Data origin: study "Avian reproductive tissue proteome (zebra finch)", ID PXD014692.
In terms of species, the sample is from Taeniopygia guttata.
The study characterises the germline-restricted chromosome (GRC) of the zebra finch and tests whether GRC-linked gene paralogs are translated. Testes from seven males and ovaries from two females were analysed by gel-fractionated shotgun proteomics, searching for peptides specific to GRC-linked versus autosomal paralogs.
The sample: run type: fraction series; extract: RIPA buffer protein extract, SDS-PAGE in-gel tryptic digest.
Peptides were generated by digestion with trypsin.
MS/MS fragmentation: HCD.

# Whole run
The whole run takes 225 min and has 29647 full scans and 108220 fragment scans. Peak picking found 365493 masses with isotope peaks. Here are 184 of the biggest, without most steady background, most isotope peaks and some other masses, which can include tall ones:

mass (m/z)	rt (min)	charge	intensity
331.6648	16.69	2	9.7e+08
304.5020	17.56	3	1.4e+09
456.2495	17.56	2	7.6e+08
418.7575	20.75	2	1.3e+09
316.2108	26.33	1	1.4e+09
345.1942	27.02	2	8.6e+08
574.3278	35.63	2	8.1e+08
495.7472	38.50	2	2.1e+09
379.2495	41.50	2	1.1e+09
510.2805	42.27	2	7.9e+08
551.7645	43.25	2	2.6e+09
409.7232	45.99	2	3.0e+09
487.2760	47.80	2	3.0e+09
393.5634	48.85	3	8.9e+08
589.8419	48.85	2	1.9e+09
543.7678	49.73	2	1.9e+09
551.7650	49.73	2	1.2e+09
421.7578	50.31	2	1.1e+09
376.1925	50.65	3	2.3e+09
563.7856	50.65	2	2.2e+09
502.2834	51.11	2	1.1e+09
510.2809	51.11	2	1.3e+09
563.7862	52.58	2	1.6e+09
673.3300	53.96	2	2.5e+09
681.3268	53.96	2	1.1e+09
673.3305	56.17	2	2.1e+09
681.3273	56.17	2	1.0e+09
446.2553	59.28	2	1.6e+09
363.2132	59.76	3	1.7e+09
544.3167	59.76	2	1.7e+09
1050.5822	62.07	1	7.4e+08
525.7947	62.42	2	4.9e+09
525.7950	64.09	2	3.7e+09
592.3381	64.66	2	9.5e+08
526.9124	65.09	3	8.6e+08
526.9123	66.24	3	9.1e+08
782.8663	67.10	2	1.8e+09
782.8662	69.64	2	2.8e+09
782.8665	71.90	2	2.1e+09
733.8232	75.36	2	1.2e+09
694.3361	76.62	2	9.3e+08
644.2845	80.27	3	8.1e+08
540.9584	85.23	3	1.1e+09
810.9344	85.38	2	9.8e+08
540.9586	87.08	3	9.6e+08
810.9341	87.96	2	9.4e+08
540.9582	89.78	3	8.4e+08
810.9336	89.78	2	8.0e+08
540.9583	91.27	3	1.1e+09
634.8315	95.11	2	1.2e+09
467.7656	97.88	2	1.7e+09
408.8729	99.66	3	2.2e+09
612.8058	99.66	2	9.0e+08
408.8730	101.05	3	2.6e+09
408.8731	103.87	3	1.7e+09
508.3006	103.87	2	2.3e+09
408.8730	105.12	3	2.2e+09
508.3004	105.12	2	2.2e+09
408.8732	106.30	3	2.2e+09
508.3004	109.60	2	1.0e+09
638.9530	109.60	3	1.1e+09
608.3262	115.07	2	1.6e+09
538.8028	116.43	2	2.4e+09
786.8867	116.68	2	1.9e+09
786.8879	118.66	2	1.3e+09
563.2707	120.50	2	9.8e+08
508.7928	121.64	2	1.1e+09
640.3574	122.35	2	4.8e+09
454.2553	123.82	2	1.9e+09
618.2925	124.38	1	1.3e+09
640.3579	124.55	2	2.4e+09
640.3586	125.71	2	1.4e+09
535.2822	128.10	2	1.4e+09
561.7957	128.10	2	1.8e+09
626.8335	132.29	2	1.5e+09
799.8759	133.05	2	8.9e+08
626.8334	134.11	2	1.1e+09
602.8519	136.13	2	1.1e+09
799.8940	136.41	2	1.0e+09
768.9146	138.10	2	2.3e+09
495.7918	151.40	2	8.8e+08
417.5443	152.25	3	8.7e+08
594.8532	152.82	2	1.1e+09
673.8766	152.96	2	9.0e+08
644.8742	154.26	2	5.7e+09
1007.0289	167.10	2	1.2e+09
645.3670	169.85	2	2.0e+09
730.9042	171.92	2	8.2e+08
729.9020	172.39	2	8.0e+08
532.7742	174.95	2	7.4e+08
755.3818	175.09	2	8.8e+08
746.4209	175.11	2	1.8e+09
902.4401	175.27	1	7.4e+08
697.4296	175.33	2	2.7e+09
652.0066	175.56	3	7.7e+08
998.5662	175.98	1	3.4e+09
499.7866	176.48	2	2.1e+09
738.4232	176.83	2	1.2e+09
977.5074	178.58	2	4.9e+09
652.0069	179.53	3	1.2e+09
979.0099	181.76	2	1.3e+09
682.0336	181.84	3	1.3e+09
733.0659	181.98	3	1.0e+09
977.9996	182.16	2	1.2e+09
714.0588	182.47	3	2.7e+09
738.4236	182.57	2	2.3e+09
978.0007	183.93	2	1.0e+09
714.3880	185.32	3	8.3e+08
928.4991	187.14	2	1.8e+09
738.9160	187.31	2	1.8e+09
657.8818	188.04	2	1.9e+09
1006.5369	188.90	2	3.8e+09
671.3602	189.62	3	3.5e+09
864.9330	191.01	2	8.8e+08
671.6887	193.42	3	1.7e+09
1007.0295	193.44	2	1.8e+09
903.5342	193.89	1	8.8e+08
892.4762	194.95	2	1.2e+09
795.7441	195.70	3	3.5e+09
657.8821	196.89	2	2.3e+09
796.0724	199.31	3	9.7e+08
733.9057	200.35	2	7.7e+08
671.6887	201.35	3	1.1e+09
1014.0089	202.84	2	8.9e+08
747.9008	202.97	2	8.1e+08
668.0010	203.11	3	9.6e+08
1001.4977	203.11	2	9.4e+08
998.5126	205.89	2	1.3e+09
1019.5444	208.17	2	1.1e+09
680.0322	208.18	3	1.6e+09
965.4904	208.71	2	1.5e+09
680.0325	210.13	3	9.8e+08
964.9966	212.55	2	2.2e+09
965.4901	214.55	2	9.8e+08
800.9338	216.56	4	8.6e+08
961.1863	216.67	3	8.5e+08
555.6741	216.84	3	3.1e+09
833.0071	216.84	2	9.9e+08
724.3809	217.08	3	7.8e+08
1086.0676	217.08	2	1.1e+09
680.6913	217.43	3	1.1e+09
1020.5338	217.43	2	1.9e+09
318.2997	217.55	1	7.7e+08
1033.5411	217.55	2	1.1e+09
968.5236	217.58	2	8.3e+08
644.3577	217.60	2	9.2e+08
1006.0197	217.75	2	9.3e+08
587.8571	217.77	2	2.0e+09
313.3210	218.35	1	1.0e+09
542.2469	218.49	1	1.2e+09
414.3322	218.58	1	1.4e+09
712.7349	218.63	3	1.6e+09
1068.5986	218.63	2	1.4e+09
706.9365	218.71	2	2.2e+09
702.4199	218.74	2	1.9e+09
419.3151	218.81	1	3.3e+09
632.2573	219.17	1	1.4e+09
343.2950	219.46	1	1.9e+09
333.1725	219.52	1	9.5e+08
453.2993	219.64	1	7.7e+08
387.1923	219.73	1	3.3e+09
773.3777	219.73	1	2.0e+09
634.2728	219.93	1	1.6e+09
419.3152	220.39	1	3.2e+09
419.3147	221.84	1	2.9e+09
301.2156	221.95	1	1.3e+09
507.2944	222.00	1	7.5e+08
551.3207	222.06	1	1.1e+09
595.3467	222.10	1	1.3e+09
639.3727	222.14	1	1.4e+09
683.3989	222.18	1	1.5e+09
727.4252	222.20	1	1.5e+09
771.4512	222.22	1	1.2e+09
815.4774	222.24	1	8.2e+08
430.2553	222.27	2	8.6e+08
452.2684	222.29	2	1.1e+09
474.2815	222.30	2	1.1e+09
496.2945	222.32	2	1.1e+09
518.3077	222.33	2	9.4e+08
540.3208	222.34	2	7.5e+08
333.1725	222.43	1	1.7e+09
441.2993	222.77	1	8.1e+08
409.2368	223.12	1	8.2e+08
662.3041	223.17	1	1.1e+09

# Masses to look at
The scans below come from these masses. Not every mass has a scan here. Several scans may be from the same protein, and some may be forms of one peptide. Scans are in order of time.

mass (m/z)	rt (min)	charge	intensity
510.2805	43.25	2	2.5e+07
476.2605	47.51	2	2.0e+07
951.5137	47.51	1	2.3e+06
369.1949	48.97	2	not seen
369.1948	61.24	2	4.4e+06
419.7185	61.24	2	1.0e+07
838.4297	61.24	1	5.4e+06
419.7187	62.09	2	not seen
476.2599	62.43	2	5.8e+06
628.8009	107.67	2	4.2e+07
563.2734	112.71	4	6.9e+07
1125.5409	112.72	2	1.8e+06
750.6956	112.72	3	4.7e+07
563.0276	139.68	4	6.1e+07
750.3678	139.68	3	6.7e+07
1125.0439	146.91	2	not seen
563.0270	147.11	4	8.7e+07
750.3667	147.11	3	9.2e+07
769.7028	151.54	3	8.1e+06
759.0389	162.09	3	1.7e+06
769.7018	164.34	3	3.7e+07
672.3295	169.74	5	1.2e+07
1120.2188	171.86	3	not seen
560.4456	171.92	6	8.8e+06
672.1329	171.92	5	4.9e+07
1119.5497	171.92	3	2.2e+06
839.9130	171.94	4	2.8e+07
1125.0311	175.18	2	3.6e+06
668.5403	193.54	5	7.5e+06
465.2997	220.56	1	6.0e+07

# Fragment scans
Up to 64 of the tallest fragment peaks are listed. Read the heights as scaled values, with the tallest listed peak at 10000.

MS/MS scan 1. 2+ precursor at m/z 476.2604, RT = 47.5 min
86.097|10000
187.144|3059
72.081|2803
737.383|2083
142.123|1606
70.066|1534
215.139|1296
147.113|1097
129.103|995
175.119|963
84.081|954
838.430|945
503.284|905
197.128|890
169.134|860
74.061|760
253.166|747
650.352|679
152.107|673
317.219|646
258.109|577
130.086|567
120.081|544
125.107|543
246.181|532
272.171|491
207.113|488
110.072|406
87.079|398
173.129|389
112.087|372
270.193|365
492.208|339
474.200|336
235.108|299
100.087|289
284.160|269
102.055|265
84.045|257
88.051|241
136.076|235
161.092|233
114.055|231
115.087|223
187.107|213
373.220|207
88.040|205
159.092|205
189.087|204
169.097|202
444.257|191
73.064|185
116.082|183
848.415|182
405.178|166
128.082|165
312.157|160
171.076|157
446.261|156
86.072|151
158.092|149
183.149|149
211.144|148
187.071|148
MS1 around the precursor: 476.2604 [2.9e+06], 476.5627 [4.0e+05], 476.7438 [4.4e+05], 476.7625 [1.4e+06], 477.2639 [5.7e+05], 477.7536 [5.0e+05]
Explained peaks: immonium L/I = 86.097 | a2 = 187.144 | immonium V = 72.081 | y7 = 737.383 | b2 = 215.139 | y1 = 147.113 | y1-H2O = 129.103 | immonium K-NH3 = 84.081 | y8 = 838.430 | y5 = 503.284 | b2-H2O = 197.128 | immonium T = 74.061 | y6 = 650.352 | y3 = 317.219 | internal GEA = 258.109 | y1-NH3 = 130.086 | immonium F = 120.081 | y2 = 246.181 | internal SF-CO = 207.113 | internal SF = 235.108 | b3-H2O = 284.160 | immonium E = 102.055 | immonium E-H2O = 84.045 | internal TS-CO = 161.092 | internal TS = 189.087 | internal FGEA = 405.178 | internal TS-H2O = 171.076 | y4 = 446.261 | internal GE = 187.071
Candidate: LTSFGEAVK
Reliability: near certain
Other possibilities: nothing close
Protein: Hemoglobin subunit beta (B5G106) (or a close relative)

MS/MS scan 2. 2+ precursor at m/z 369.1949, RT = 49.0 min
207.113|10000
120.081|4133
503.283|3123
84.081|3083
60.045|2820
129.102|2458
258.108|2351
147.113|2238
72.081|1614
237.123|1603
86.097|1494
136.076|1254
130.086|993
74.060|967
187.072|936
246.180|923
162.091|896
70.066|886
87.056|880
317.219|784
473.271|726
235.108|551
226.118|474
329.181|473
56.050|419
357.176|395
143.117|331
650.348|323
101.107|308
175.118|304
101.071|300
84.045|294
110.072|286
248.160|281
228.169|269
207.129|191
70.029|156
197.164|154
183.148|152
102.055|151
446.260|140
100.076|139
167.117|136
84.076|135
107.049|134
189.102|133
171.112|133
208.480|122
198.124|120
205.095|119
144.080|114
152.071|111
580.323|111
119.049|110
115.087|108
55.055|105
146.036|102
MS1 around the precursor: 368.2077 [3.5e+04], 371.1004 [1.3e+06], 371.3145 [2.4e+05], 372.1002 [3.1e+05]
Relative to scan 1, this peptide measures about 214.13 Da lighter. Shared peaks include scan 1's y1, y2, y3, y4, y5 and y6.
Explained peaks: a2 = 207.113 | immonium F = 120.081 | y5 = 503.283 | immonium K-NH3 = 84.081 | a1 = 60.045 | y1-H2O = 129.102 | internal GEA = 258.108 | y1 = 147.113 | immonium V = 72.081 | y1-NH3 = 130.086 | internal GE = 187.072 | y2 = 246.180 | y3 = 317.219 | b2 = 235.108 | internal GEAV = 357.176 | internal AV-CO = 143.117 | y6 = 650.348 | immonium K = 101.107 | immonium E-H2O = 84.045 | y2-H2O = 228.169 | immonium E = 102.055 | y4 = 446.260 | internal AV = 171.112 | internal FG = 205.095
Candidate: SFGEAVK
Reliability: near certain
Other possibilities: nothing close
Protein: Hemoglobin subunit beta (B5G106) (or a close relative)

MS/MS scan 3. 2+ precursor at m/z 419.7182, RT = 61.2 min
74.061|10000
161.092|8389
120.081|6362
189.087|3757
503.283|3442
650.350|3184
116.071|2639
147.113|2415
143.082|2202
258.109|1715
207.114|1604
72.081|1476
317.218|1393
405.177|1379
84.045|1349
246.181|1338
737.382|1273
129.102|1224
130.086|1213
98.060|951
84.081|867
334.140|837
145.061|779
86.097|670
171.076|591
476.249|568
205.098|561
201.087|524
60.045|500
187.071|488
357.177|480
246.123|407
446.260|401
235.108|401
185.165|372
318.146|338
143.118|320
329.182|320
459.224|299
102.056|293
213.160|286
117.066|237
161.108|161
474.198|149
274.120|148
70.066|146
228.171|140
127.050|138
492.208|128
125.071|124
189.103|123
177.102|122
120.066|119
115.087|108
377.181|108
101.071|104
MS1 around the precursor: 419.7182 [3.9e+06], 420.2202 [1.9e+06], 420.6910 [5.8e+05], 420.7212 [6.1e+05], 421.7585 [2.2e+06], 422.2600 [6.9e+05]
Against scan 2, this peptide measures about 101.05 Da heavier. The peaks in common include that scan's y1, y2, y3, y4, y5 and y6.
Explained peaks: a1 = 74.061 | a2 = 161.092 | immonium F = 120.081 | b2 = 189.087 | y5 = 503.283 | y6 = 650.350 | y1 = 147.113 | internal GEA = 258.109 | internal SF-CO = 207.114 | immonium V = 72.081 | y3 = 317.218 | internal FGEA = 405.177 | immonium E-H2O = 84.045 | y2 = 246.181 | y7 = 737.382 | y1-H2O = 129.102 | y1-NH3 = 130.086 | immonium K-NH3 = 84.081 | internal FGE = 334.140 | b2-H2O = 171.076 | internal FG = 205.098 | internal EA = 201.087 | immonium S = 60.045 | internal GE = 187.071 | internal GEAV = 357.177 | y4 = 446.260 | internal SF = 235.108 | b3-H2O = 318.146 | immonium E = 102.056 | y2-H2O = 228.171 | internal FG-CO = 177.102
Candidate: TSFGEAVK
Reliability: near certain
Other possibilities: nothing close
Protein: Hemoglobin subunit beta (B5G106) (or a close relative)

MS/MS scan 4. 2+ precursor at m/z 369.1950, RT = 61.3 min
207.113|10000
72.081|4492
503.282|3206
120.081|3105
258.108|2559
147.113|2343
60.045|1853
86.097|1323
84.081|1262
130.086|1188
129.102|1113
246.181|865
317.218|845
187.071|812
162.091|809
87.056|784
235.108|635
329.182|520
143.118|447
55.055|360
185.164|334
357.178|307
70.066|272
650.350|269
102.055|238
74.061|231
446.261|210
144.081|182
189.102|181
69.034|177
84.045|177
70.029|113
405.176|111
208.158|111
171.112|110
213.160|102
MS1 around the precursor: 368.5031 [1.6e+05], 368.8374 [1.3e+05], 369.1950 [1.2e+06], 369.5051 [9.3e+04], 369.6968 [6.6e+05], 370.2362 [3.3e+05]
Same precursor as scan 2, but 12 min later. The peaks in common include that scan's b2, y1, y2, y3, y4, y5 and y6.
Explained peaks: a2 = 207.113 | immonium V = 72.081 | y5 = 503.282 | immonium F = 120.081 | internal GEA = 258.108 | y1 = 147.113 | a1 = 60.045 | immonium K-NH3 = 84.081 | y1-NH3 = 130.086 | y1-H2O = 129.102 | y2 = 246.181 | y3 = 317.218 | internal GE = 187.071 | b2 = 235.108 | internal AV-CO = 143.118 | internal GEAV = 357.178 | y6 = 650.350 | immonium E = 102.055 | y4 = 446.261 | immonium E-H2O = 84.045 | internal FGEA = 405.176 | internal AV = 171.112
Candidate: SFGEAVK
Reliability: near certain
Other possibilities: nothing close
Protein: Hemoglobin subunit beta (B5G106) (or a close relative)

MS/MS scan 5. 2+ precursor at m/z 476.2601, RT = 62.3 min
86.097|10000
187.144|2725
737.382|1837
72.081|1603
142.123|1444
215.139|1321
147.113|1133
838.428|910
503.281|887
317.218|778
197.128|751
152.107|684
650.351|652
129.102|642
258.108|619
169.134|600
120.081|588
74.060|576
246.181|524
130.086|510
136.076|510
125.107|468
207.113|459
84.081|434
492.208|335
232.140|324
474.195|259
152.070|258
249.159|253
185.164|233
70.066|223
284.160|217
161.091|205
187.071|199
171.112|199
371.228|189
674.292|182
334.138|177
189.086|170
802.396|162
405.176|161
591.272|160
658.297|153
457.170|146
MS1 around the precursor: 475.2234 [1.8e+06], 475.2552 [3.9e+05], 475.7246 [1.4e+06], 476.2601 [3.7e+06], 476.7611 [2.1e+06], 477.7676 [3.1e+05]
Same precursor as scan 1, but 15 min later. Shared peaks include scan 1's b2, y1, y2, y3, y5, y6, y7 and y8.
Explained peaks: immonium L/I = 86.097 | a2 = 187.144 | y7 = 737.382 | immonium V = 72.081 | b2 = 215.139 | y1 = 147.113 | y8 = 838.428 | y5 = 503.281 | y3 = 317.218 | b2-H2O = 197.128 | y6 = 650.351 | y1-H2O = 129.102 | internal GEA = 258.108 | immonium F = 120.081 | immonium T = 74.060 | y2 = 246.181 | y1-NH3 = 130.086 | immonium K-NH3 = 84.081 | b3-H2O = 284.160 | internal TS-CO = 161.091 | internal GE = 187.071 | internal AV = 171.112 | internal FGE = 334.138 | internal TS = 189.086 | internal FGEA = 405.176
Candidate: LTSFGEAVK
Reliability: near certain
Other possibilities: nothing close
Protein: Hemoglobin subunit beta (B5G106) (or a close relative)

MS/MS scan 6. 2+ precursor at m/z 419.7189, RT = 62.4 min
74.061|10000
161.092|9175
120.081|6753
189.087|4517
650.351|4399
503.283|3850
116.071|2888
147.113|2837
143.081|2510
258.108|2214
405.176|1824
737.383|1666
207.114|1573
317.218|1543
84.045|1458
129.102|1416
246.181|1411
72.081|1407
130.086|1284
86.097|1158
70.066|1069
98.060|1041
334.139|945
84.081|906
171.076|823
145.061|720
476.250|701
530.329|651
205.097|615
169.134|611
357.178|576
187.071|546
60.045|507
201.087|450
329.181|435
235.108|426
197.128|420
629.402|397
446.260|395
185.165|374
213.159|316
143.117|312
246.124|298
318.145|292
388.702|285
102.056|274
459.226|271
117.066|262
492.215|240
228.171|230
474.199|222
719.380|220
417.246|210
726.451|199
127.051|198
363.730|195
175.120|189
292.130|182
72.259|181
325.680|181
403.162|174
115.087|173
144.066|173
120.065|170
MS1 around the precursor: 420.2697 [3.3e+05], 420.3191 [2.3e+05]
The same precursor as scan 3. Shared peaks include that scan's b2, y1, y2, y3, y4, y5, y6 and y7.
Explained peaks: a1 = 74.061 | a2 = 161.092 | immonium F = 120.081 | b2 = 189.087 | y6 = 650.351 | y5 = 503.283 | y1 = 147.113 | internal GEA = 258.108 | internal FGEA = 405.176 | y7 = 737.383 | internal SF-CO = 207.114 | y3 = 317.218 | immonium E-H2O = 84.045 | y1-H2O = 129.102 | y2 = 246.181 | immonium V = 72.081 | y1-NH3 = 130.086 | internal FGE = 334.139 | immonium K-NH3 = 84.081 | b2-H2O = 171.076 | internal FG = 205.097 | internal GEAV = 357.178 | internal GE = 187.071 | immonium S = 60.045 | internal EA = 201.087 | internal SF = 235.108 | y4 = 446.260 | b3-H2O = 318.145 | immonium E = 102.056 | y2-H2O = 228.171 | internal SFG = 292.130 | y6 2+ = 325.680
Candidate: TSFGEAVK
Reliability: near certain
Other possibilities: nothing close
Protein: Hemoglobin subunit beta (B5G106) (or a close relative)

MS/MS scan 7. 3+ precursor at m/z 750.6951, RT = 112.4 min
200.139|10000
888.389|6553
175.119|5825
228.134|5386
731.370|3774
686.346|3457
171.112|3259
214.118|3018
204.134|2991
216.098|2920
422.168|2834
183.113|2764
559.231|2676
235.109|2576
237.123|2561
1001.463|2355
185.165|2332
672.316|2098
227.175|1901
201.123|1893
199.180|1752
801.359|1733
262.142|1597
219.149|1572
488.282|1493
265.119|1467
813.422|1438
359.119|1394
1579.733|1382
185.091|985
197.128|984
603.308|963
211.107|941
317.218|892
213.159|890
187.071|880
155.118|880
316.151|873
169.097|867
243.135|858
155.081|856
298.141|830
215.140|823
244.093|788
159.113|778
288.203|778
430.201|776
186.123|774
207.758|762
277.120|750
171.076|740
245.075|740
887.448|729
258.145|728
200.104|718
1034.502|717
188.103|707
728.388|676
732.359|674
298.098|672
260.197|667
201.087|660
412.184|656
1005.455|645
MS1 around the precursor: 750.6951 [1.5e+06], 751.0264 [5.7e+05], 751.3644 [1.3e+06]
Explained peaks: a2 = 200.139 | y7 = 888.389 | b2 = 228.134 | y3 = 422.168 | y4 = 559.231 | y8 = 1001.463 | y5 = 672.316 | y6 = 801.359 | y2 = 262.142 | y13 = 1579.733 | b2-NH3 = 211.107 | internal LDS = 316.151 | internal LDS-H2O = 298.141 | b4 = 430.201 | b8 = 887.448 | b9 = 1034.502 | b4-H2O = 412.184
Candidate: NLDSIKN[Deamidated]TFSQLSELHC[Carbamidomethyl]DK
Reliability: very likely
Other possibilities: nothing close
Protein: Hemoglobin subunit beta (B5G106) (or a close relative)

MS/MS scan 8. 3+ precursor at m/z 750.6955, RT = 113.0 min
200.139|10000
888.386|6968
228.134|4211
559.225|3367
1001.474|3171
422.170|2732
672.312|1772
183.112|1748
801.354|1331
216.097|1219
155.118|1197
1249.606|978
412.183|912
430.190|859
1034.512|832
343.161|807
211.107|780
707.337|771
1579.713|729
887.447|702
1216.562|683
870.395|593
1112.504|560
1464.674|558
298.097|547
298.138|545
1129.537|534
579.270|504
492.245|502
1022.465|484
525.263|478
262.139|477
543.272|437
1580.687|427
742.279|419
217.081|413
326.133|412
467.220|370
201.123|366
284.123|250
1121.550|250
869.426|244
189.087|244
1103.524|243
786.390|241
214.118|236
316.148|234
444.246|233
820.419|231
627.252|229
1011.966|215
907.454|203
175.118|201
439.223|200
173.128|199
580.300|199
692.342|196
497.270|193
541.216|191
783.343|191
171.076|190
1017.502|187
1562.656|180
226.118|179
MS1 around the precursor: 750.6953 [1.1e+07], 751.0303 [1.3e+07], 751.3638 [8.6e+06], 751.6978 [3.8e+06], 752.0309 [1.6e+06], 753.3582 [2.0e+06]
Same precursor as scan 7. The peaks in common include that scan's y2, y3, y4, y5, y6, y7, y8 and y13.
Explained peaks: a2 = 200.139 | y7 = 888.386 | b2 = 228.134 | y4 = 559.225 | y8 = 1001.474 | y3 = 422.170 | y5 = 672.312 | internal SI-H2O = 183.112 | y6 = 801.354 | internal SQ = 216.097 | b11 = 1249.606 | b4-H2O = 412.183 | b4 = 430.190 | b9 = 1034.512 | b3 = 343.161 | b2-NH3 = 211.107 | y13 = 1579.713 | b8 = 887.447 | y10 = 1216.562 | y9-NH3 = 1112.504 | y12 = 1464.674 | internal HC[Carbamidomethyl] = 298.097 | internal LDS-H2O = 298.138 | y9 = 1129.537 | internal KN[Deamidated]TF = 492.245 | b5-H2O = 525.263 | y2 = 262.139 | b5 = 543.272 | internal N[Deamidated]T = 217.081 | b3-NH3 = 326.133 | internal SI = 201.123 | b10 = 1121.550 | b8-H2O = 869.426 | internal N[Deamidated]T-CO = 189.087 | b10-H2O = 1103.524 | b7 = 786.390 | internal LDS = 316.148 | internal DSIK = 444.246 | y17 2+ = 1011.966 | internal SI-CO = 173.128 | y4-H2O = 541.216 | y6-H2O = 783.343 | y13-NH3 = 1562.656
Candidate: NLDSIKN[Deamidated]TFSQLSELHC[Carbamidomethyl]DK
Reliability: near certain
Other possibilities: nothing close
Protein: Hemoglobin subunit beta (B5G106) (or a close relative)

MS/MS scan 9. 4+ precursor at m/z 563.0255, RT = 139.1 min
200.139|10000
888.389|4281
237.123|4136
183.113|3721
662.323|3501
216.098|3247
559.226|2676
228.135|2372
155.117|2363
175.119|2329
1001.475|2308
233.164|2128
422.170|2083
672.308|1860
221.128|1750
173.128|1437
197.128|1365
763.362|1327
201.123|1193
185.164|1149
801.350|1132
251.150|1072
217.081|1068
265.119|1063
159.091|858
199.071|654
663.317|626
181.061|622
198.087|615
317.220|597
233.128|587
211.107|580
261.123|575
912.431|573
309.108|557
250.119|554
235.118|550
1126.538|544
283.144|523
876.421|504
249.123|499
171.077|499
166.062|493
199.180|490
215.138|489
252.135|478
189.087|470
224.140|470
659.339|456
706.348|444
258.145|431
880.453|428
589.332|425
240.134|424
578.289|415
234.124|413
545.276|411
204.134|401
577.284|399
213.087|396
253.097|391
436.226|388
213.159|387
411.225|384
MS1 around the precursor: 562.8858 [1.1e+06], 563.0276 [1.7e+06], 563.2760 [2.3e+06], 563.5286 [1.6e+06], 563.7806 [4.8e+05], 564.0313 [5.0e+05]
Against scan 7, this peptide measures about 0.99 Da lighter. The peaks in common include scan 7's b2, y3, y4, y5, y6, y7 and y8.
Explained peaks: a2 = 200.139 | y7 = 888.389 | y4 = 559.226 | b2 = 228.135 | y8 = 1001.475 | y3 = 422.170 | y5 = 672.308 | y6 = 801.350 | b17 3+ = 663.317 | b2-NH3 = 211.107
Candidate: NLDSIKNTFSQLSELHC[Carbamidomethyl]DK
Reliability: very likely
Other possibilities: nothing close
Protein: Hemoglobin subunit beta (B5G106) (or a close relative)

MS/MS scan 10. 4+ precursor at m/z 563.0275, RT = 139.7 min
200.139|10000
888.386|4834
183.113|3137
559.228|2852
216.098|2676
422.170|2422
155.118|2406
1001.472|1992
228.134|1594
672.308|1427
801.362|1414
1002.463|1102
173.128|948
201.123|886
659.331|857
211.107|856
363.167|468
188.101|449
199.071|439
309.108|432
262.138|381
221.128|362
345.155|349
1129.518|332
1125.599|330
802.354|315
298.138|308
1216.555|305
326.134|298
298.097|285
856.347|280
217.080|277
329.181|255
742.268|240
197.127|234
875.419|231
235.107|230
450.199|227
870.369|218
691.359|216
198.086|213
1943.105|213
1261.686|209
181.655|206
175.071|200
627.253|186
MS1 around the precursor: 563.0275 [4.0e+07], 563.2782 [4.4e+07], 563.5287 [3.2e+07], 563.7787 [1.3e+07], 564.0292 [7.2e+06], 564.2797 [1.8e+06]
The same precursor as scan 9. The peaks in common include scan 9's b2, y3, y4, y5, y6, y7 and y8.
Explained peaks: a2 = 200.139 | y7 = 888.386 | internal SI-H2O = 183.113 | y4 = 559.228 | internal NT = 216.098 | y3 = 422.170 | y8 = 1001.472 | b2 = 228.134 | y5 = 672.308 | y6 = 801.362 | y17-H2O 2+ = 1002.463 | internal SI-CO = 173.128 | internal SI = 201.123 | b2-NH3 = 211.107 | internal NTF = 363.167 | internal NT-CO = 188.101 | internal SE-H2O = 199.071 | y2 = 262.138 | internal NTF-H2O = 345.155 | y9 = 1129.518 | y10 = 1216.555 | b3-NH3 = 326.134 | internal HC[Carbamidomethyl] = 298.097 | internal SE = 217.080 | internal SQL = 329.181 | internal FS = 235.107 | internal NTFS = 450.199 | y7-H2O = 870.369 | internal NT-H2O = 198.086
Candidate: NLDSIKNTFSQLSELHC[Carbamidomethyl]DK
Reliability: near certain
Other possibilities: nothing close
Protein: Hemoglobin subunit beta (B5G106) (or a close relative)

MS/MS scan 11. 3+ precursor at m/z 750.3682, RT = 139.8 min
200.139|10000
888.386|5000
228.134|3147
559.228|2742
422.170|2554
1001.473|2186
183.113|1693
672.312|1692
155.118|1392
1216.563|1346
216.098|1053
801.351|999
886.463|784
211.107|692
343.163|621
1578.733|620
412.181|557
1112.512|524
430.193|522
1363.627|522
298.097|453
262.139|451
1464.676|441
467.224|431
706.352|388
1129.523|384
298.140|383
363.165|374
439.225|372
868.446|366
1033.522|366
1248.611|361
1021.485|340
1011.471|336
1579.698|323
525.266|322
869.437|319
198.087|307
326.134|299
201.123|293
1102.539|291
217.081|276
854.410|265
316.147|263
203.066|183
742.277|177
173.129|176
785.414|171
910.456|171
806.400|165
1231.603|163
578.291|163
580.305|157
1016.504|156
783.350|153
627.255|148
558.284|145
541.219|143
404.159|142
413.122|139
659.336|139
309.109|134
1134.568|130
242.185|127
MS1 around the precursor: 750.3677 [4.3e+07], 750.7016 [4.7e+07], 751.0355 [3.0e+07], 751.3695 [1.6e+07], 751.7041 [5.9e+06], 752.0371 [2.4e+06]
Same neutral mass as scan 10, in a different charge state and at about the same time. The peaks in common include that scan's y3, y4, y5, y6, y7, y8, y9 and y10.
Explained peaks: a2 = 200.139 | y7 = 888.386 | b2 = 228.134 | y4 = 559.228 | y3 = 422.170 | y8 = 1001.473 | internal SI-H2O = 183.113 | y5 = 672.312 | y10 = 1216.563 | internal NT = 216.098 | y6 = 801.351 | b8 = 886.463 | b2-NH3 = 211.107 | b3 = 343.163 | y13 = 1578.733 | b4-H2O = 412.181 | y9-NH3 = 1112.512 | b4 = 430.193 | y11 = 1363.627 | internal HC[Carbamidomethyl] = 298.097 | y2 = 262.139 | y12 = 1464.676 | internal SELH = 467.224 | y9 = 1129.523 | internal LDS-H2O = 298.140 | internal NTF = 363.165 | b8-H2O = 868.446 | b9 = 1033.522 | b11 = 1248.611 | y17 2+ = 1011.471 | b5-H2O = 525.266 | b8-NH3 = 869.437 | internal NT-H2O = 198.087 | b3-NH3 = 326.134 | internal SI = 201.123 | b10-H2O = 1102.539 | internal SE = 217.081 | internal LDS = 316.147 | internal DS = 203.066 | internal SI-CO = 173.129 | b7 = 785.414 | y15 2+ = 910.456 | b11-NH3 = 1231.603 | b9-NH3 = 1016.504 | y6-H2O = 783.350 | y4-H2O = 541.219 | y3-H2O = 404.159 | internal HC[Carbamidomethyl]D = 413.122 | internal IK = 242.185
Candidate: NLDSIKNTFSQLSELHC[Carbamidomethyl]DK
Reliability: near certain
Other possibilities: nothing close
Protein: Hemoglobin subunit beta (B5G106) (or a close relative)

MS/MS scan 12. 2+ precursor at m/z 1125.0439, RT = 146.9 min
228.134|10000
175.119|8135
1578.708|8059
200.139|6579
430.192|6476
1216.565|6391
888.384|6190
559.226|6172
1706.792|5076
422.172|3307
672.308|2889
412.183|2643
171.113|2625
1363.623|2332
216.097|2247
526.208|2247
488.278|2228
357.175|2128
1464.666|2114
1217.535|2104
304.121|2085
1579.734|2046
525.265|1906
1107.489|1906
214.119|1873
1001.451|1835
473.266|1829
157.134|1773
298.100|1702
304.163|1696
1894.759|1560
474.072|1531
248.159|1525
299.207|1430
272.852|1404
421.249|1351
Same neutral mass as scan 9, at another charge, but 8 min later. Recurring here: that scan's b2, y3, y4, y5 and y7.
Explained peaks: b2 = 228.134 | y13 = 1578.708 | a2 = 200.139 | b4 = 430.192 | y10 = 1216.565 | y7 = 888.384 | y4 = 559.226 | y14 = 1706.792 | y3 = 422.172 | y5 = 672.308 | b4-H2O = 412.183 | y11 = 1363.623 | internal NT = 216.097 | internal LHC[Carbamidomethyl]D = 526.208 | y12 = 1464.666 | b5-H2O = 525.265 | y8 = 1001.451
Candidate: NLDSIKNTFSQLSELHC[Carbamidomethyl]DK
Reliability: near certain
Other possibilities: nothing close
Protein: Hemoglobin subunit beta (B5G106) (or a close relative)

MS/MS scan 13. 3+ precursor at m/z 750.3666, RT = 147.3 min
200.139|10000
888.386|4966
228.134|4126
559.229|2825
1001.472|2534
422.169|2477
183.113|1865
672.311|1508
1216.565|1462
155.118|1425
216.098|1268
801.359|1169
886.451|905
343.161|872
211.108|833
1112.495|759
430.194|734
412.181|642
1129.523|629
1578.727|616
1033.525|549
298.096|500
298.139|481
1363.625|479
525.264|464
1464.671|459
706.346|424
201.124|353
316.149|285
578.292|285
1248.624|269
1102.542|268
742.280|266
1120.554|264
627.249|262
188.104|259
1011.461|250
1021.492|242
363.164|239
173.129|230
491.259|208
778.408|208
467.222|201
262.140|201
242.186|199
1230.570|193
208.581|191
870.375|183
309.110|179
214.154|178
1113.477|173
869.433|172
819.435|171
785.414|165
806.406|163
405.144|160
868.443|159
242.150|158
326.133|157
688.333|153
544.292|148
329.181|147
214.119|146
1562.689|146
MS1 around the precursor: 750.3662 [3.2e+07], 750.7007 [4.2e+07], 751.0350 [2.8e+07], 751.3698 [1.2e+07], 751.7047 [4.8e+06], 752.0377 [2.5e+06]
Same neutral mass as scan 10, at another charge, but 8 min later. Recurring here: scan 10's y3, y4, y5, y6, y7, y8, y9 and y10.
Explained peaks: a2 = 200.139 | y7 = 888.386 | b2 = 228.134 | y4 = 559.229 | y8 = 1001.472 | y3 = 422.169 | internal SI-H2O = 183.113 | y5 = 672.311 | y10 = 1216.565 | internal NT = 216.098 | y6 = 801.359 | b8 = 886.451 | b3 = 343.161 | b2-NH3 = 211.108 | y9-NH3 = 1112.495 | b4 = 430.194 | b4-H2O = 412.181 | y9 = 1129.523 | y13 = 1578.727 | b9 = 1033.525 | internal HC[Carbamidomethyl] = 298.096 | internal LDS-H2O = 298.139 | y11 = 1363.625 | b5-H2O = 525.264 | y12 = 1464.671 | internal SI = 201.124 | internal LDS = 316.149 | b11 = 1248.624 | b10-H2O = 1102.542 | b10 = 1120.554 | internal NT-CO = 188.104 | internal NTF = 363.164 | internal SI-CO = 173.129 | internal KNTF = 491.259 | internal SELH = 467.222 | y2 = 262.140 | internal IK = 242.186 | y7-H2O = 870.375 | internal QL-CO = 214.154 | b8-NH3 = 869.433 | b7 = 785.414 | y3-NH3 = 405.144 | b8-H2O = 868.443 | internal QL = 242.150 | b3-NH3 = 326.133 | internal SQL = 329.181
Candidate: NLDSIKNTFSQLSELHC[Carbamidomethyl]DK
Reliability: near certain
Other possibilities: nothing close
Protein: Hemoglobin subunit beta (B5G106) (or a close relative)

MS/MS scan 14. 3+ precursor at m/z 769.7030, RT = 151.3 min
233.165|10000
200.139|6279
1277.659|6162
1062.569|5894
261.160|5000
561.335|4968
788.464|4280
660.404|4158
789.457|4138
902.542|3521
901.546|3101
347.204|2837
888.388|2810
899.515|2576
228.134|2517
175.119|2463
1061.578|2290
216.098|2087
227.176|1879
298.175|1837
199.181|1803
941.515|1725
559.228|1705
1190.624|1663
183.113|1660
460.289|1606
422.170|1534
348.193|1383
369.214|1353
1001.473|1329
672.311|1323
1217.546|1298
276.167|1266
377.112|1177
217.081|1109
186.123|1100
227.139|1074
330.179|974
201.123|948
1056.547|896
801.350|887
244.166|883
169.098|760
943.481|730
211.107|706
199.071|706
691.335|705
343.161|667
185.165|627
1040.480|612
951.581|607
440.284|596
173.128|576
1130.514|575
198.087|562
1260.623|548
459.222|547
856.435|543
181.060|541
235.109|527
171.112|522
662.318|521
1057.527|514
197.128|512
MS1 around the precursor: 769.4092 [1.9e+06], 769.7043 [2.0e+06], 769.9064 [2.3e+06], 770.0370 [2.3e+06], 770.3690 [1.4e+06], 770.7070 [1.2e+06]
Explained peaks: a2 = 200.139 | y7 = 888.388 | b2 = 228.134 | y4 = 559.228 | y3 = 422.170 | y8 = 1001.473 | y5 = 672.311 | y6 = 801.350 | b2-NH3 = 211.107 | b3 = 343.161 | y17 2+ = 1040.480
Candidate: NLDSIK[Carboxymethyl]NTFSQLSELHC[Carbamidomethyl]DK
Reliability: long shot
Other possibilities: nothing close
Protein: Hemoglobin subunit beta (B5G106) (or a close relative), if the peptide is right

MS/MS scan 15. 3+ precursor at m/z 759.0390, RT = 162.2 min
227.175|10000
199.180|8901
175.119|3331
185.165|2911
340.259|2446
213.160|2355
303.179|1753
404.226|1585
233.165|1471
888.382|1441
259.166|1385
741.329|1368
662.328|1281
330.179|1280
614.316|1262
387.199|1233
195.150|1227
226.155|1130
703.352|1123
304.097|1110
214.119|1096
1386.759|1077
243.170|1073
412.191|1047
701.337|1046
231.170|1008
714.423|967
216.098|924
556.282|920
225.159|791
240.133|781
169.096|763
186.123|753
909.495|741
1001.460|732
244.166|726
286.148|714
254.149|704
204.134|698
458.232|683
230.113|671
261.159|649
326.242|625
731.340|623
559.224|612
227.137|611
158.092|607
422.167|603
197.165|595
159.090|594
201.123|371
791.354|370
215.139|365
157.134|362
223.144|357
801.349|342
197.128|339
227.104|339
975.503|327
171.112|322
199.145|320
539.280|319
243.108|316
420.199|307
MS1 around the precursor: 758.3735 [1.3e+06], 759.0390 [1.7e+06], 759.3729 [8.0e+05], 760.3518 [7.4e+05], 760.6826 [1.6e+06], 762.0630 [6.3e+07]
Explained peaks: y7 = 888.382 | a2 = 226.155 | y8 = 1001.460 | b2 = 254.149 | y4 = 559.224 | y3 = 422.167 | y6 = 801.349
Candidate: [Delta:H(2)C(2)]-NLDSIKNTFSQLSELHC[Carbamidomethyl]DK
Reliability: toss-up
Other possibilities: nothing close
Protein: Hemoglobin subunit beta (B5G106) (or a close relative), if the peptide is right

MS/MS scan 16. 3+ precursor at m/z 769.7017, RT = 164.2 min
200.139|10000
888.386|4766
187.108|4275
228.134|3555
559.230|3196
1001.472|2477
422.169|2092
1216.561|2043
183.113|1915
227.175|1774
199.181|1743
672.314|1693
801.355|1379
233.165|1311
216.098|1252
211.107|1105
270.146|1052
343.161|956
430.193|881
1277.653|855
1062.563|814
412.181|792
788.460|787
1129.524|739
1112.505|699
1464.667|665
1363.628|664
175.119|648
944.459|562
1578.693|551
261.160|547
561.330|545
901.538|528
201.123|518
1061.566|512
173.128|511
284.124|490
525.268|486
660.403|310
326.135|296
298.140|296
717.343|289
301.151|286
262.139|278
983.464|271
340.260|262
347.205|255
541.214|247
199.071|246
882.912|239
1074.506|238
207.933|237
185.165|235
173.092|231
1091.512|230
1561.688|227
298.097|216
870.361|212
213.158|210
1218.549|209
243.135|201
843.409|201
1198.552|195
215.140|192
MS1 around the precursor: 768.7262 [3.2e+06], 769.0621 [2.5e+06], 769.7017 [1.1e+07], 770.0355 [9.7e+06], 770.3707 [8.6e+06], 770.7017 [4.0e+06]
Compared with scan 11, this peptide measures about 58.00 Da heavier. Shared peaks include scan 11's y5, y6, y7, y8, y9, y10, y11 and y12. Moved by the same mass: scan 11's b7 to 843.409, b8 to 944.459.
Explained peaks: a2 = 200.139 | y7 = 888.386 | b2 = 228.134 | y4 = 559.230 | y8 = 1001.472 | y3 = 422.169 | y10 = 1216.561 | internal SI-H2O = 183.113 | y5 = 672.314 | y6 = 801.355 | internal NT = 216.098 | b2-NH3 = 211.107 | b3 = 343.161 | b4 = 430.193 | b4-H2O = 412.181 | y9 = 1129.524 | y9-NH3 = 1112.505 | y12 = 1464.667 | y11 = 1363.628 | b8 = 944.459 | internal SI = 201.123 | internal SI-CO = 173.128 | b5-H2O = 525.268 | b3-NH3 = 326.135 | internal K[Carboxymethyl]N = 301.151 | y2 = 262.139 | y8-H2O = 983.464 | y4-H2O = 541.214 | y14 2+ = 882.912 | b9-NH3 = 1074.506 | y13-NH3 = 1561.688 | internal HC[Carbamidomethyl] = 298.097 | internal EL = 243.135 | b7 = 843.409 | y10-H2O = 1198.552 | internal EL-CO = 215.140
Candidate: NLDSIK[Carboxymethyl]NTFSQLSELHC[Carbamidomethyl]DK
Reliability: likely
Other possibilities: nothing close
Protein: Hemoglobin subunit beta (B5G106) (or a close relative), if the peptide is right

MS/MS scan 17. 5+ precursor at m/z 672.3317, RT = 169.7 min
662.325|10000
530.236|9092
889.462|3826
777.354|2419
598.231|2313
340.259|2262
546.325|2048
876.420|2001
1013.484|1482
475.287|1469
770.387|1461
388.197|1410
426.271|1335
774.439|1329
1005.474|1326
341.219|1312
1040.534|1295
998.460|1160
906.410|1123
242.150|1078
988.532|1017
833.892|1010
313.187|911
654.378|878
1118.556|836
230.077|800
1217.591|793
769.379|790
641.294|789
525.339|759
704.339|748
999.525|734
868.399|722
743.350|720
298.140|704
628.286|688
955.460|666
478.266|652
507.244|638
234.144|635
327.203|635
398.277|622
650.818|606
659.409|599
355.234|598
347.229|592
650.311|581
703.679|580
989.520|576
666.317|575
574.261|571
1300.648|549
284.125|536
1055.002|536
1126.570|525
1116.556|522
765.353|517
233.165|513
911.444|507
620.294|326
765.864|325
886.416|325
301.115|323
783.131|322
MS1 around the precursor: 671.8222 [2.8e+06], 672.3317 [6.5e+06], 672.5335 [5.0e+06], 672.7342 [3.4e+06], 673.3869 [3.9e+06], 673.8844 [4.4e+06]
Explained peaks: y5 = 662.325 | y6 = 777.354 | y7 = 876.420 | y8 = 1013.484 | y16 2+ = 998.460 | y13 2+ = 833.892 | y8 2+ = 507.244 | y17 3+ = 703.679 | y17 2+ = 1055.002 | y9 = 1126.570 | y12 2+ = 765.353
Candidate: NLDSIKNTFSQLSELHC[Carbamidomethyl]DKLHVDPENFR picked at isotope +1
Reliability: likely
Other possibilities: NLDSIKN[Deamidated]TFSQLSELHC[Carbamidomethyl]DKLHVDPENFR, long shot
Protein: Hemoglobin subunit beta (B5G106) (or a close relative), if the peptide is right

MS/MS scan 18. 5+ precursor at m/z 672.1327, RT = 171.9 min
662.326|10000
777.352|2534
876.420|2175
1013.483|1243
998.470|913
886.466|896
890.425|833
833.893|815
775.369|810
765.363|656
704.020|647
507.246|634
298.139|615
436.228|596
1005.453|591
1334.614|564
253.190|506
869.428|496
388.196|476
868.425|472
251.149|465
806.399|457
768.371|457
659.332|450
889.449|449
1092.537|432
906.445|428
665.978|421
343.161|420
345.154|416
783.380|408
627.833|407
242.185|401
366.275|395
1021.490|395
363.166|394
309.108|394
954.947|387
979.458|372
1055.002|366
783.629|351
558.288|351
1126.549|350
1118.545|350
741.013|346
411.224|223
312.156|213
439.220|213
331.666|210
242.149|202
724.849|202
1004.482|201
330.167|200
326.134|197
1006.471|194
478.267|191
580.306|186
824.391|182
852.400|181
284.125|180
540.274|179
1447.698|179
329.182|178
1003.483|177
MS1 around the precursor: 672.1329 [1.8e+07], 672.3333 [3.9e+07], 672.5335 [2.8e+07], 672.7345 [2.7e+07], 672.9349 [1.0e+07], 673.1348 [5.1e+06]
Explained peaks: y5 = 662.326 | y6 = 777.352 | y7 = 876.420 | y8 = 1013.483 | y16 2+ = 998.470 | b8 = 886.466 | y14 2+ = 890.425 | y13 2+ = 833.893 | y19 3+ = 775.369 | y12 2+ = 765.363 | y8 2+ = 507.246 | y3 = 436.228 | y22-H2O 2+ = 1334.614 | b8-NH3 = 869.428 | internal LH = 251.149 | y16 3+ = 665.978 | b3 = 343.161 | internal NTF-H2O = 345.154 | y10 2+ = 627.833 | internal IK = 242.185 | internal NTF = 363.166 | y15 2+ = 954.947 | y17 2+ = 1055.002 | y9 = 1126.549 | internal VDP = 312.156 | y5 2+ = 331.666 | internal QL = 242.149 | internal LSE = 330.167 | b3-NH3 = 326.134 | y20 3+ = 824.391 | internal SQL = 329.182
Candidate: NLDSIKNTFSQLSELHC[Carbamidomethyl]DKLHVDPENFR
Reliability: near certain
Other possibilities: nothing close
Protein: Hemoglobin subunit beta (B5G106) (or a close relative)

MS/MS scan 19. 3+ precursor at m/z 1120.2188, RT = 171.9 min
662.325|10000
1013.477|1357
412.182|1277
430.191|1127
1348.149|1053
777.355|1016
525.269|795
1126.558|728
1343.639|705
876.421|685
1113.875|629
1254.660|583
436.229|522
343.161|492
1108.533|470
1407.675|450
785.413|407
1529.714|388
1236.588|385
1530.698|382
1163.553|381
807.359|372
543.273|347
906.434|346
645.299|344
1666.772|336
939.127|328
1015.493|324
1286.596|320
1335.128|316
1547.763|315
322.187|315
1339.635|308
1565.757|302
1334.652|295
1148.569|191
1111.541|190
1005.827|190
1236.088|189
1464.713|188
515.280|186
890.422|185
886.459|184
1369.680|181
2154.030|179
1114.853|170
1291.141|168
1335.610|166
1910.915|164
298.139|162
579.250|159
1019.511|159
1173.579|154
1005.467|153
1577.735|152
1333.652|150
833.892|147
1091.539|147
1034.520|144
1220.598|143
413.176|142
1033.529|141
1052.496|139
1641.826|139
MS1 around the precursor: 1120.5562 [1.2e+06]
Explained peaks: y5 = 662.325 | y8 = 1013.477 | b4-H2O = 412.182 | b4 = 430.191 | b23 2+ = 1348.149 | y6 = 777.355 | b5-H2O = 525.269 | y9 = 1126.558 | y22 2+ = 1343.639 | y7 = 876.421 | precursor-NH3 3+ = 1113.875 | y10 = 1254.660 | y3 = 436.229 | b3 = 343.161 | y23 2+ = 1407.675 | b7 = 785.413 | y12 = 1529.714 | y20 2+ isotope = 1236.588 | b5 = 543.273 | y5-NH3 = 645.299 | y13 = 1666.772 | y21 2+ = 1286.596 | y22-NH3 2+ = 1335.128 | y2 = 322.187 | b23-NH3 2+ = 1339.635 | y20 2+ = 1236.088 | a5 = 515.280 | y14 2+ = 890.422 | b8 = 886.459 | y11 = 1369.680 | y13 2+ = 833.892 | b9 = 1033.529
Candidate: NLDSIKNTFSQLSELHC[Carbamidomethyl]DKLHVDPENFR picked at isotope +2
Reliability: near certain
Other possibilities: nothing close
Protein: Hemoglobin subunit beta (B5G106) (or a close relative)

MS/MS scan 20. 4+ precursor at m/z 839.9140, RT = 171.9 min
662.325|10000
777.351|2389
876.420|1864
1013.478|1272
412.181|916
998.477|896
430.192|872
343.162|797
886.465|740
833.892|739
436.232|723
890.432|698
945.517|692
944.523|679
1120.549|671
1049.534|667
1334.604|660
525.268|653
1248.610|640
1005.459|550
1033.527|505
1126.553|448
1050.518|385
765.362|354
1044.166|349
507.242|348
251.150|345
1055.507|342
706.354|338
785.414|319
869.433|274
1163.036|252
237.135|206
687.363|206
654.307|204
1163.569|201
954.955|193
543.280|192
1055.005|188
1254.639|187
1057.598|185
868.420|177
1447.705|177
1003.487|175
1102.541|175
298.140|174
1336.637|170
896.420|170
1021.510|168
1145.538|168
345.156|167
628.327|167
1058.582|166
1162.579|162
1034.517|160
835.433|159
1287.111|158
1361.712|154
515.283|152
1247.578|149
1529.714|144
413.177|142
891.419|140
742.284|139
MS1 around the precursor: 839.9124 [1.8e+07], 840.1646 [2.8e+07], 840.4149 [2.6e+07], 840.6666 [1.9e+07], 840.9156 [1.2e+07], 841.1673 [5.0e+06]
Same neutral mass as scan 18, in a different charge state and at about the same time. Shared peaks include that scan's y8 2+, y9, y12 2+, y13 2+, y14 2+, y15 2+, y16 2+ and y17 2+.
Explained peaks: y5 = 662.325 | y6 = 777.351 | y7 = 876.420 | y8 = 1013.478 | b4-H2O = 412.181 | y16 2+ = 998.477 | b4 = 430.192 | b3 = 343.162 | b8 = 886.465 | y13 2+ = 833.892 | y3 = 436.232 | y14 2+ = 890.432 | b10 = 1120.549 | b5-H2O = 525.268 | b11 = 1248.610 | b9 = 1033.527 | y9 = 1126.553 | y12 2+ = 765.362 | y8 2+ = 507.242 | internal LH = 251.150 | y17 2+ isotope = 1055.507 | b7 = 785.414 | b8-NH3 = 869.433 | internal HV = 237.135 | b20-H2O 2+ = 1163.569 | y15 2+ = 954.955 | b5 = 543.280 | y17 2+ = 1055.005 | y10 = 1254.639 | b10-H2O = 1102.541 | y19 2+ = 1162.579 | b12 = 1361.712 | a5 = 515.283 | y12 = 1529.714
Candidate: NLDSIKNTFSQLSELHC[Carbamidomethyl]DKLHVDPENFR
Reliability: near certain
Other possibilities: nothing close
Protein: Hemoglobin subunit beta (B5G106) (or a close relative)

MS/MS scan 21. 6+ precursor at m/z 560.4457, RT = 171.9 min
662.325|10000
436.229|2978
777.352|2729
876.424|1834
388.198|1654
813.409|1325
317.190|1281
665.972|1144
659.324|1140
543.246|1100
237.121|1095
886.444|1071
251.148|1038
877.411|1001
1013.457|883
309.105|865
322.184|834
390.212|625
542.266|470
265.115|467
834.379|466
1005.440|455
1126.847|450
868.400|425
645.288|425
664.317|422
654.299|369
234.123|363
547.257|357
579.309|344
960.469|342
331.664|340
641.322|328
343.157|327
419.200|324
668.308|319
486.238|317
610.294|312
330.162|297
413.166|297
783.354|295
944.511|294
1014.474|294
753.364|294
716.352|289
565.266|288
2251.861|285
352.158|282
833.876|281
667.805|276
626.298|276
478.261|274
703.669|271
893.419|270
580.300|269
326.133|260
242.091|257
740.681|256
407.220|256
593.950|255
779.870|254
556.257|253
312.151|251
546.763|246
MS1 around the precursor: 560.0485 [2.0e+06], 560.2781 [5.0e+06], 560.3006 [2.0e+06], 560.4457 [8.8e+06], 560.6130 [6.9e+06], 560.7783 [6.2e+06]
Explained peaks: y5 = 662.325 | y3 = 436.229 | y6 = 777.352 | y7 = 876.424 | y16 3+ = 665.972 | b8 = 886.444 | internal LH = 251.148 | y8 = 1013.457 | y2 = 322.184 | y13 2+ isotope = 834.379 | y5-NH3 = 645.288 | y4-H2O = 547.257 | y5 2+ = 331.664 | b3 = 343.157 | y3-NH3 = 419.200 | internal LSE = 330.162 | b4-NH3 = 413.166 | b13-NH3 2+ = 716.352 | y4 = 565.266 | internal HVD = 352.158 | y13 2+ = 833.876 | y17 3+ = 703.669 | b3-NH3 = 326.133 | y14 3+ = 593.950 | y13 3+ = 556.257 | internal VDP = 312.151
Candidate: NLDSIKNTFSQLSELHC[Carbamidomethyl]DKLHVDPENFR picked at isotope +1
Reliability: very likely
Other possibilities: nothing close
Protein: Hemoglobin subunit beta (B5G106) (or a close relative)

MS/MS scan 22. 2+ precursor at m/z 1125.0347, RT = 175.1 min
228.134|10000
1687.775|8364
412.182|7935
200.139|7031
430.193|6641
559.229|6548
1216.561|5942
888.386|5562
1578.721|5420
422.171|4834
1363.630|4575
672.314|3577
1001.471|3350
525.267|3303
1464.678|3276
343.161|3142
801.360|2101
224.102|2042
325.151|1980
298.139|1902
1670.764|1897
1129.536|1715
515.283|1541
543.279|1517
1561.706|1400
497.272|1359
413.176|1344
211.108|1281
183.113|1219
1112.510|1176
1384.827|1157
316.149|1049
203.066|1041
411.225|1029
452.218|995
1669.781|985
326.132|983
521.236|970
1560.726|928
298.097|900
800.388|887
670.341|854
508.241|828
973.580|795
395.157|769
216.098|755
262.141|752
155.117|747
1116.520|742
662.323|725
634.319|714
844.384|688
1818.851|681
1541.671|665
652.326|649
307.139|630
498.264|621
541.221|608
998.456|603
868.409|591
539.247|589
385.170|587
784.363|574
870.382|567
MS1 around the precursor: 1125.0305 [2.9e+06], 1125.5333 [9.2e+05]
The same neutral mass as scan 9, in a different charge state, but 36 min later. The peaks in common include that scan's b2, y3, y4, y5, y6, y7 and y8.
Explained peaks: b2 = 228.134 | b4-H2O = 412.182 | a2 = 200.139 | b4 = 430.193 | y4 = 559.229 | y10 = 1216.561 | y7 = 888.386 | y13 = 1578.721 | y3 = 422.171 | y11 = 1363.630 | y5 = 672.314 | y8 = 1001.471 | b5-H2O = 525.267 | y12 = 1464.678 | b3 = 343.161 | y6 = 801.360 | b3-H2O = 325.151 | internal LDS-H2O = 298.139 | y9 = 1129.536 | a5 = 515.283 | b5 = 543.279 | y13-NH3 = 1561.706 | b2-NH3 = 211.108 | y9-NH3 = 1112.510 | internal LDS = 316.149 | internal DS = 203.066 | b3-NH3 = 326.132 | internal HC[Carbamidomethyl] = 298.097 | internal NT = 216.098 | y2 = 262.141 | y4-H2O = 541.221 | y7-H2O = 870.382
Candidate: NLDSIKNTFSQLSELHC[Carbamidomethyl]DK
Reliability: very likely
Other possibilities: nothing close
Protein: Hemoglobin subunit beta (B5G106) (or a close relative)

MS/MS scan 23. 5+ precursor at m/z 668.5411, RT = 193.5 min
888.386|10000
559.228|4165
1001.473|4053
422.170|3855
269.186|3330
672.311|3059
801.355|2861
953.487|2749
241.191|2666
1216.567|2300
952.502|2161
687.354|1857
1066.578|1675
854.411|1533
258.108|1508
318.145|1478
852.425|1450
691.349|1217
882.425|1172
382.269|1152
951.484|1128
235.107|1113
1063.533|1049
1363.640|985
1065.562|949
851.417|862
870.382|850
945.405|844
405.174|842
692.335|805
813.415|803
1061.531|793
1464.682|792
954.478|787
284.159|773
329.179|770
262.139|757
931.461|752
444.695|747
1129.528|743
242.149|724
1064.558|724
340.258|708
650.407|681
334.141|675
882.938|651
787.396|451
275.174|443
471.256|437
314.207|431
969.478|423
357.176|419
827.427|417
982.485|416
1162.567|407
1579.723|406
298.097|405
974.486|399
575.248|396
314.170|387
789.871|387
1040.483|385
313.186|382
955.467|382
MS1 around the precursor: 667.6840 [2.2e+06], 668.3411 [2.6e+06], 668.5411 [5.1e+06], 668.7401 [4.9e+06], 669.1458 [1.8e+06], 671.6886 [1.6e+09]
Compared with scan 11, this peptide measures about 1089.59 Da heavier. Shared peaks include that scan's y5, y6, y7, y8, y9, y10, y11 and y12.
Explained peaks: y7 = 888.386 | y4 = 559.228 | y8 = 1001.473 | y3 = 422.170 | y5 = 672.311 | y6 = 801.355 | y10 = 1216.567 | internal GEA = 258.108 | internal SF = 235.107 | y11 = 1363.640 | y7-H2O = 870.382 | internal FGEA = 405.174 | y12 = 1464.682 | internal SQL = 329.179 | y2 = 262.139 | y7 2+ = 444.695 | y9 = 1129.528 | internal QL = 242.149 | internal FGE = 334.141 | b8-H2O = 787.396 | internal KNLD = 471.256 | b3 = 314.207 | internal GEAV = 357.176 | internal HC[Carbamidomethyl] = 298.097 | y13 2+ = 789.871 | y17 2+ = 1040.483
Candidate: VLTSFGEAVKNLDSIK[Carboxymethyl]NTFSQLSELHC[Carbamidomethyl]DK
Reliability: toss-up
Other possibilities: VLTSFGEAVK[Carboxymethyl]NLDSIKNTFSQLSELHC[Carbamidomethyl]DK, long shot
Protein: Hemoglobin subunit beta (B5G106) (or a close relative), if the peptide is right

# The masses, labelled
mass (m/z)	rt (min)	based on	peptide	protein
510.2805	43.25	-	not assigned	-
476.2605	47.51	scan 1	LTSFGEAVK	Hemoglobin subunit beta (B5G106) (or a close relative)
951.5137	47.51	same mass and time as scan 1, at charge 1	LTSFGEAVK	Hemoglobin subunit beta (B5G106) (or a close relative)
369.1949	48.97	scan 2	SFGEAVK	Hemoglobin subunit beta (B5G106) (or a close relative)
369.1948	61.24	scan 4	SFGEAVK	Hemoglobin subunit beta (B5G106) (or a close relative)
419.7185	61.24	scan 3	TSFGEAVK	Hemoglobin subunit beta (B5G106) (or a close relative)
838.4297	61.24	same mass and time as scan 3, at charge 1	TSFGEAVK	Hemoglobin subunit beta (B5G106) (or a close relative)
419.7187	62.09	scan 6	TSFGEAVK	Hemoglobin subunit beta (B5G106) (or a close relative)
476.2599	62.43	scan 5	LTSFGEAVK	Hemoglobin subunit beta (B5G106) (or a close relative)
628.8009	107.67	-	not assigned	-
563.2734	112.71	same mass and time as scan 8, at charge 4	NLDSIKN[Deamidated]TFSQLSELHC[Carbamidomethyl]DK	Hemoglobin subunit beta (B5G106) (or a close relative)
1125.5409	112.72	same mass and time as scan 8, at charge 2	NLDSIKN[Deamidated]TFSQLSELHC[Carbamidomethyl]DK	Hemoglobin subunit beta (B5G106) (or a close relative)
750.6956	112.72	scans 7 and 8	NLDSIKN[Deamidated]TFSQLSELHC[Carbamidomethyl]DK	Hemoglobin subunit beta (B5G106) (or a close relative)
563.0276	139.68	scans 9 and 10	NLDSIKNTFSQLSELHC[Carbamidomethyl]DK	Hemoglobin subunit beta (B5G106) (or a close relative)
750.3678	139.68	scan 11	NLDSIKNTFSQLSELHC[Carbamidomethyl]DK	Hemoglobin subunit beta (B5G106) (or a close relative)
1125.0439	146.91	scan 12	NLDSIKNTFSQLSELHC[Carbamidomethyl]DK	Hemoglobin subunit beta (B5G106) (or a close relative)
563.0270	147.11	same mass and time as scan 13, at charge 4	NLDSIKNTFSQLSELHC[Carbamidomethyl]DK	Hemoglobin subunit beta (B5G106) (or a close relative)
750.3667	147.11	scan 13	NLDSIKNTFSQLSELHC[Carbamidomethyl]DK	Hemoglobin subunit beta (B5G106) (or a close relative)
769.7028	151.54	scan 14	NLDSIK[Carboxymethyl]NTFSQLSELHC[Carbamidomethyl]DK (only a guess)	Hemoglobin subunit beta (B5G106) (or a close relative), if the peptide is right
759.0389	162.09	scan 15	[Delta:H(2)C(2)]-NLDSIKNTFSQLSELHC[Carbamidomethyl]DK (only a guess)	Hemoglobin subunit beta (B5G106) (or a close relative), if the peptide is right
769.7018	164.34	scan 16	NLDSIK[Carboxymethyl]NTFSQLSELHC[Carbamidomethyl]DK (uncertain)	Hemoglobin subunit beta (B5G106) (or a close relative), if the peptide is right
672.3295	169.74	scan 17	NLDSIKNTFSQLSELHC[Carbamidomethyl]DKLHVDPENFR picked at isotope +1 (uncertain)	Hemoglobin subunit beta (B5G106) (or a close relative), if the peptide is right
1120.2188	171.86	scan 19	NLDSIKNTFSQLSELHC[Carbamidomethyl]DKLHVDPENFR picked at isotope +2	Hemoglobin subunit beta (B5G106) (or a close relative)
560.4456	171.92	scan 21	NLDSIKNTFSQLSELHC[Carbamidomethyl]DKLHVDPENFR picked at isotope +1	Hemoglobin subunit beta (B5G106) (or a close relative)
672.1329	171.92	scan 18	NLDSIKNTFSQLSELHC[Carbamidomethyl]DKLHVDPENFR	Hemoglobin subunit beta (B5G106) (or a close relative)
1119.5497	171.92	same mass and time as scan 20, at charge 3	NLDSIKNTFSQLSELHC[Carbamidomethyl]DKLHVDPENFR	Hemoglobin subunit beta (B5G106) (or a close relative)
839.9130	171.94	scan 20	NLDSIKNTFSQLSELHC[Carbamidomethyl]DKLHVDPENFR	Hemoglobin subunit beta (B5G106) (or a close relative)
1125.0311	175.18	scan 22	NLDSIKNTFSQLSELHC[Carbamidomethyl]DK	Hemoglobin subunit beta (B5G106) (or a close relative)
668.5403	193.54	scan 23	VLTSFGEAVKNLDSIK[Carboxymethyl]NTFSQLSELHC[Carbamidomethyl]DK (uncertain)	Hemoglobin subunit beta (B5G106) (or a close relative), if the peptide is right
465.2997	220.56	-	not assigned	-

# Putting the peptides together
- Scans 1, 2, 3, 4, 5, 6, 7, 8, 9, 10, 11, 12, 13, 18, 19, 20, 21 and 22: 5 peptides of Hemoglobin subunit beta (B5G106). These scans cover residues 69-105 of its 147 residues. Scans 14, 15, 16, 17 and 23 may belong here too.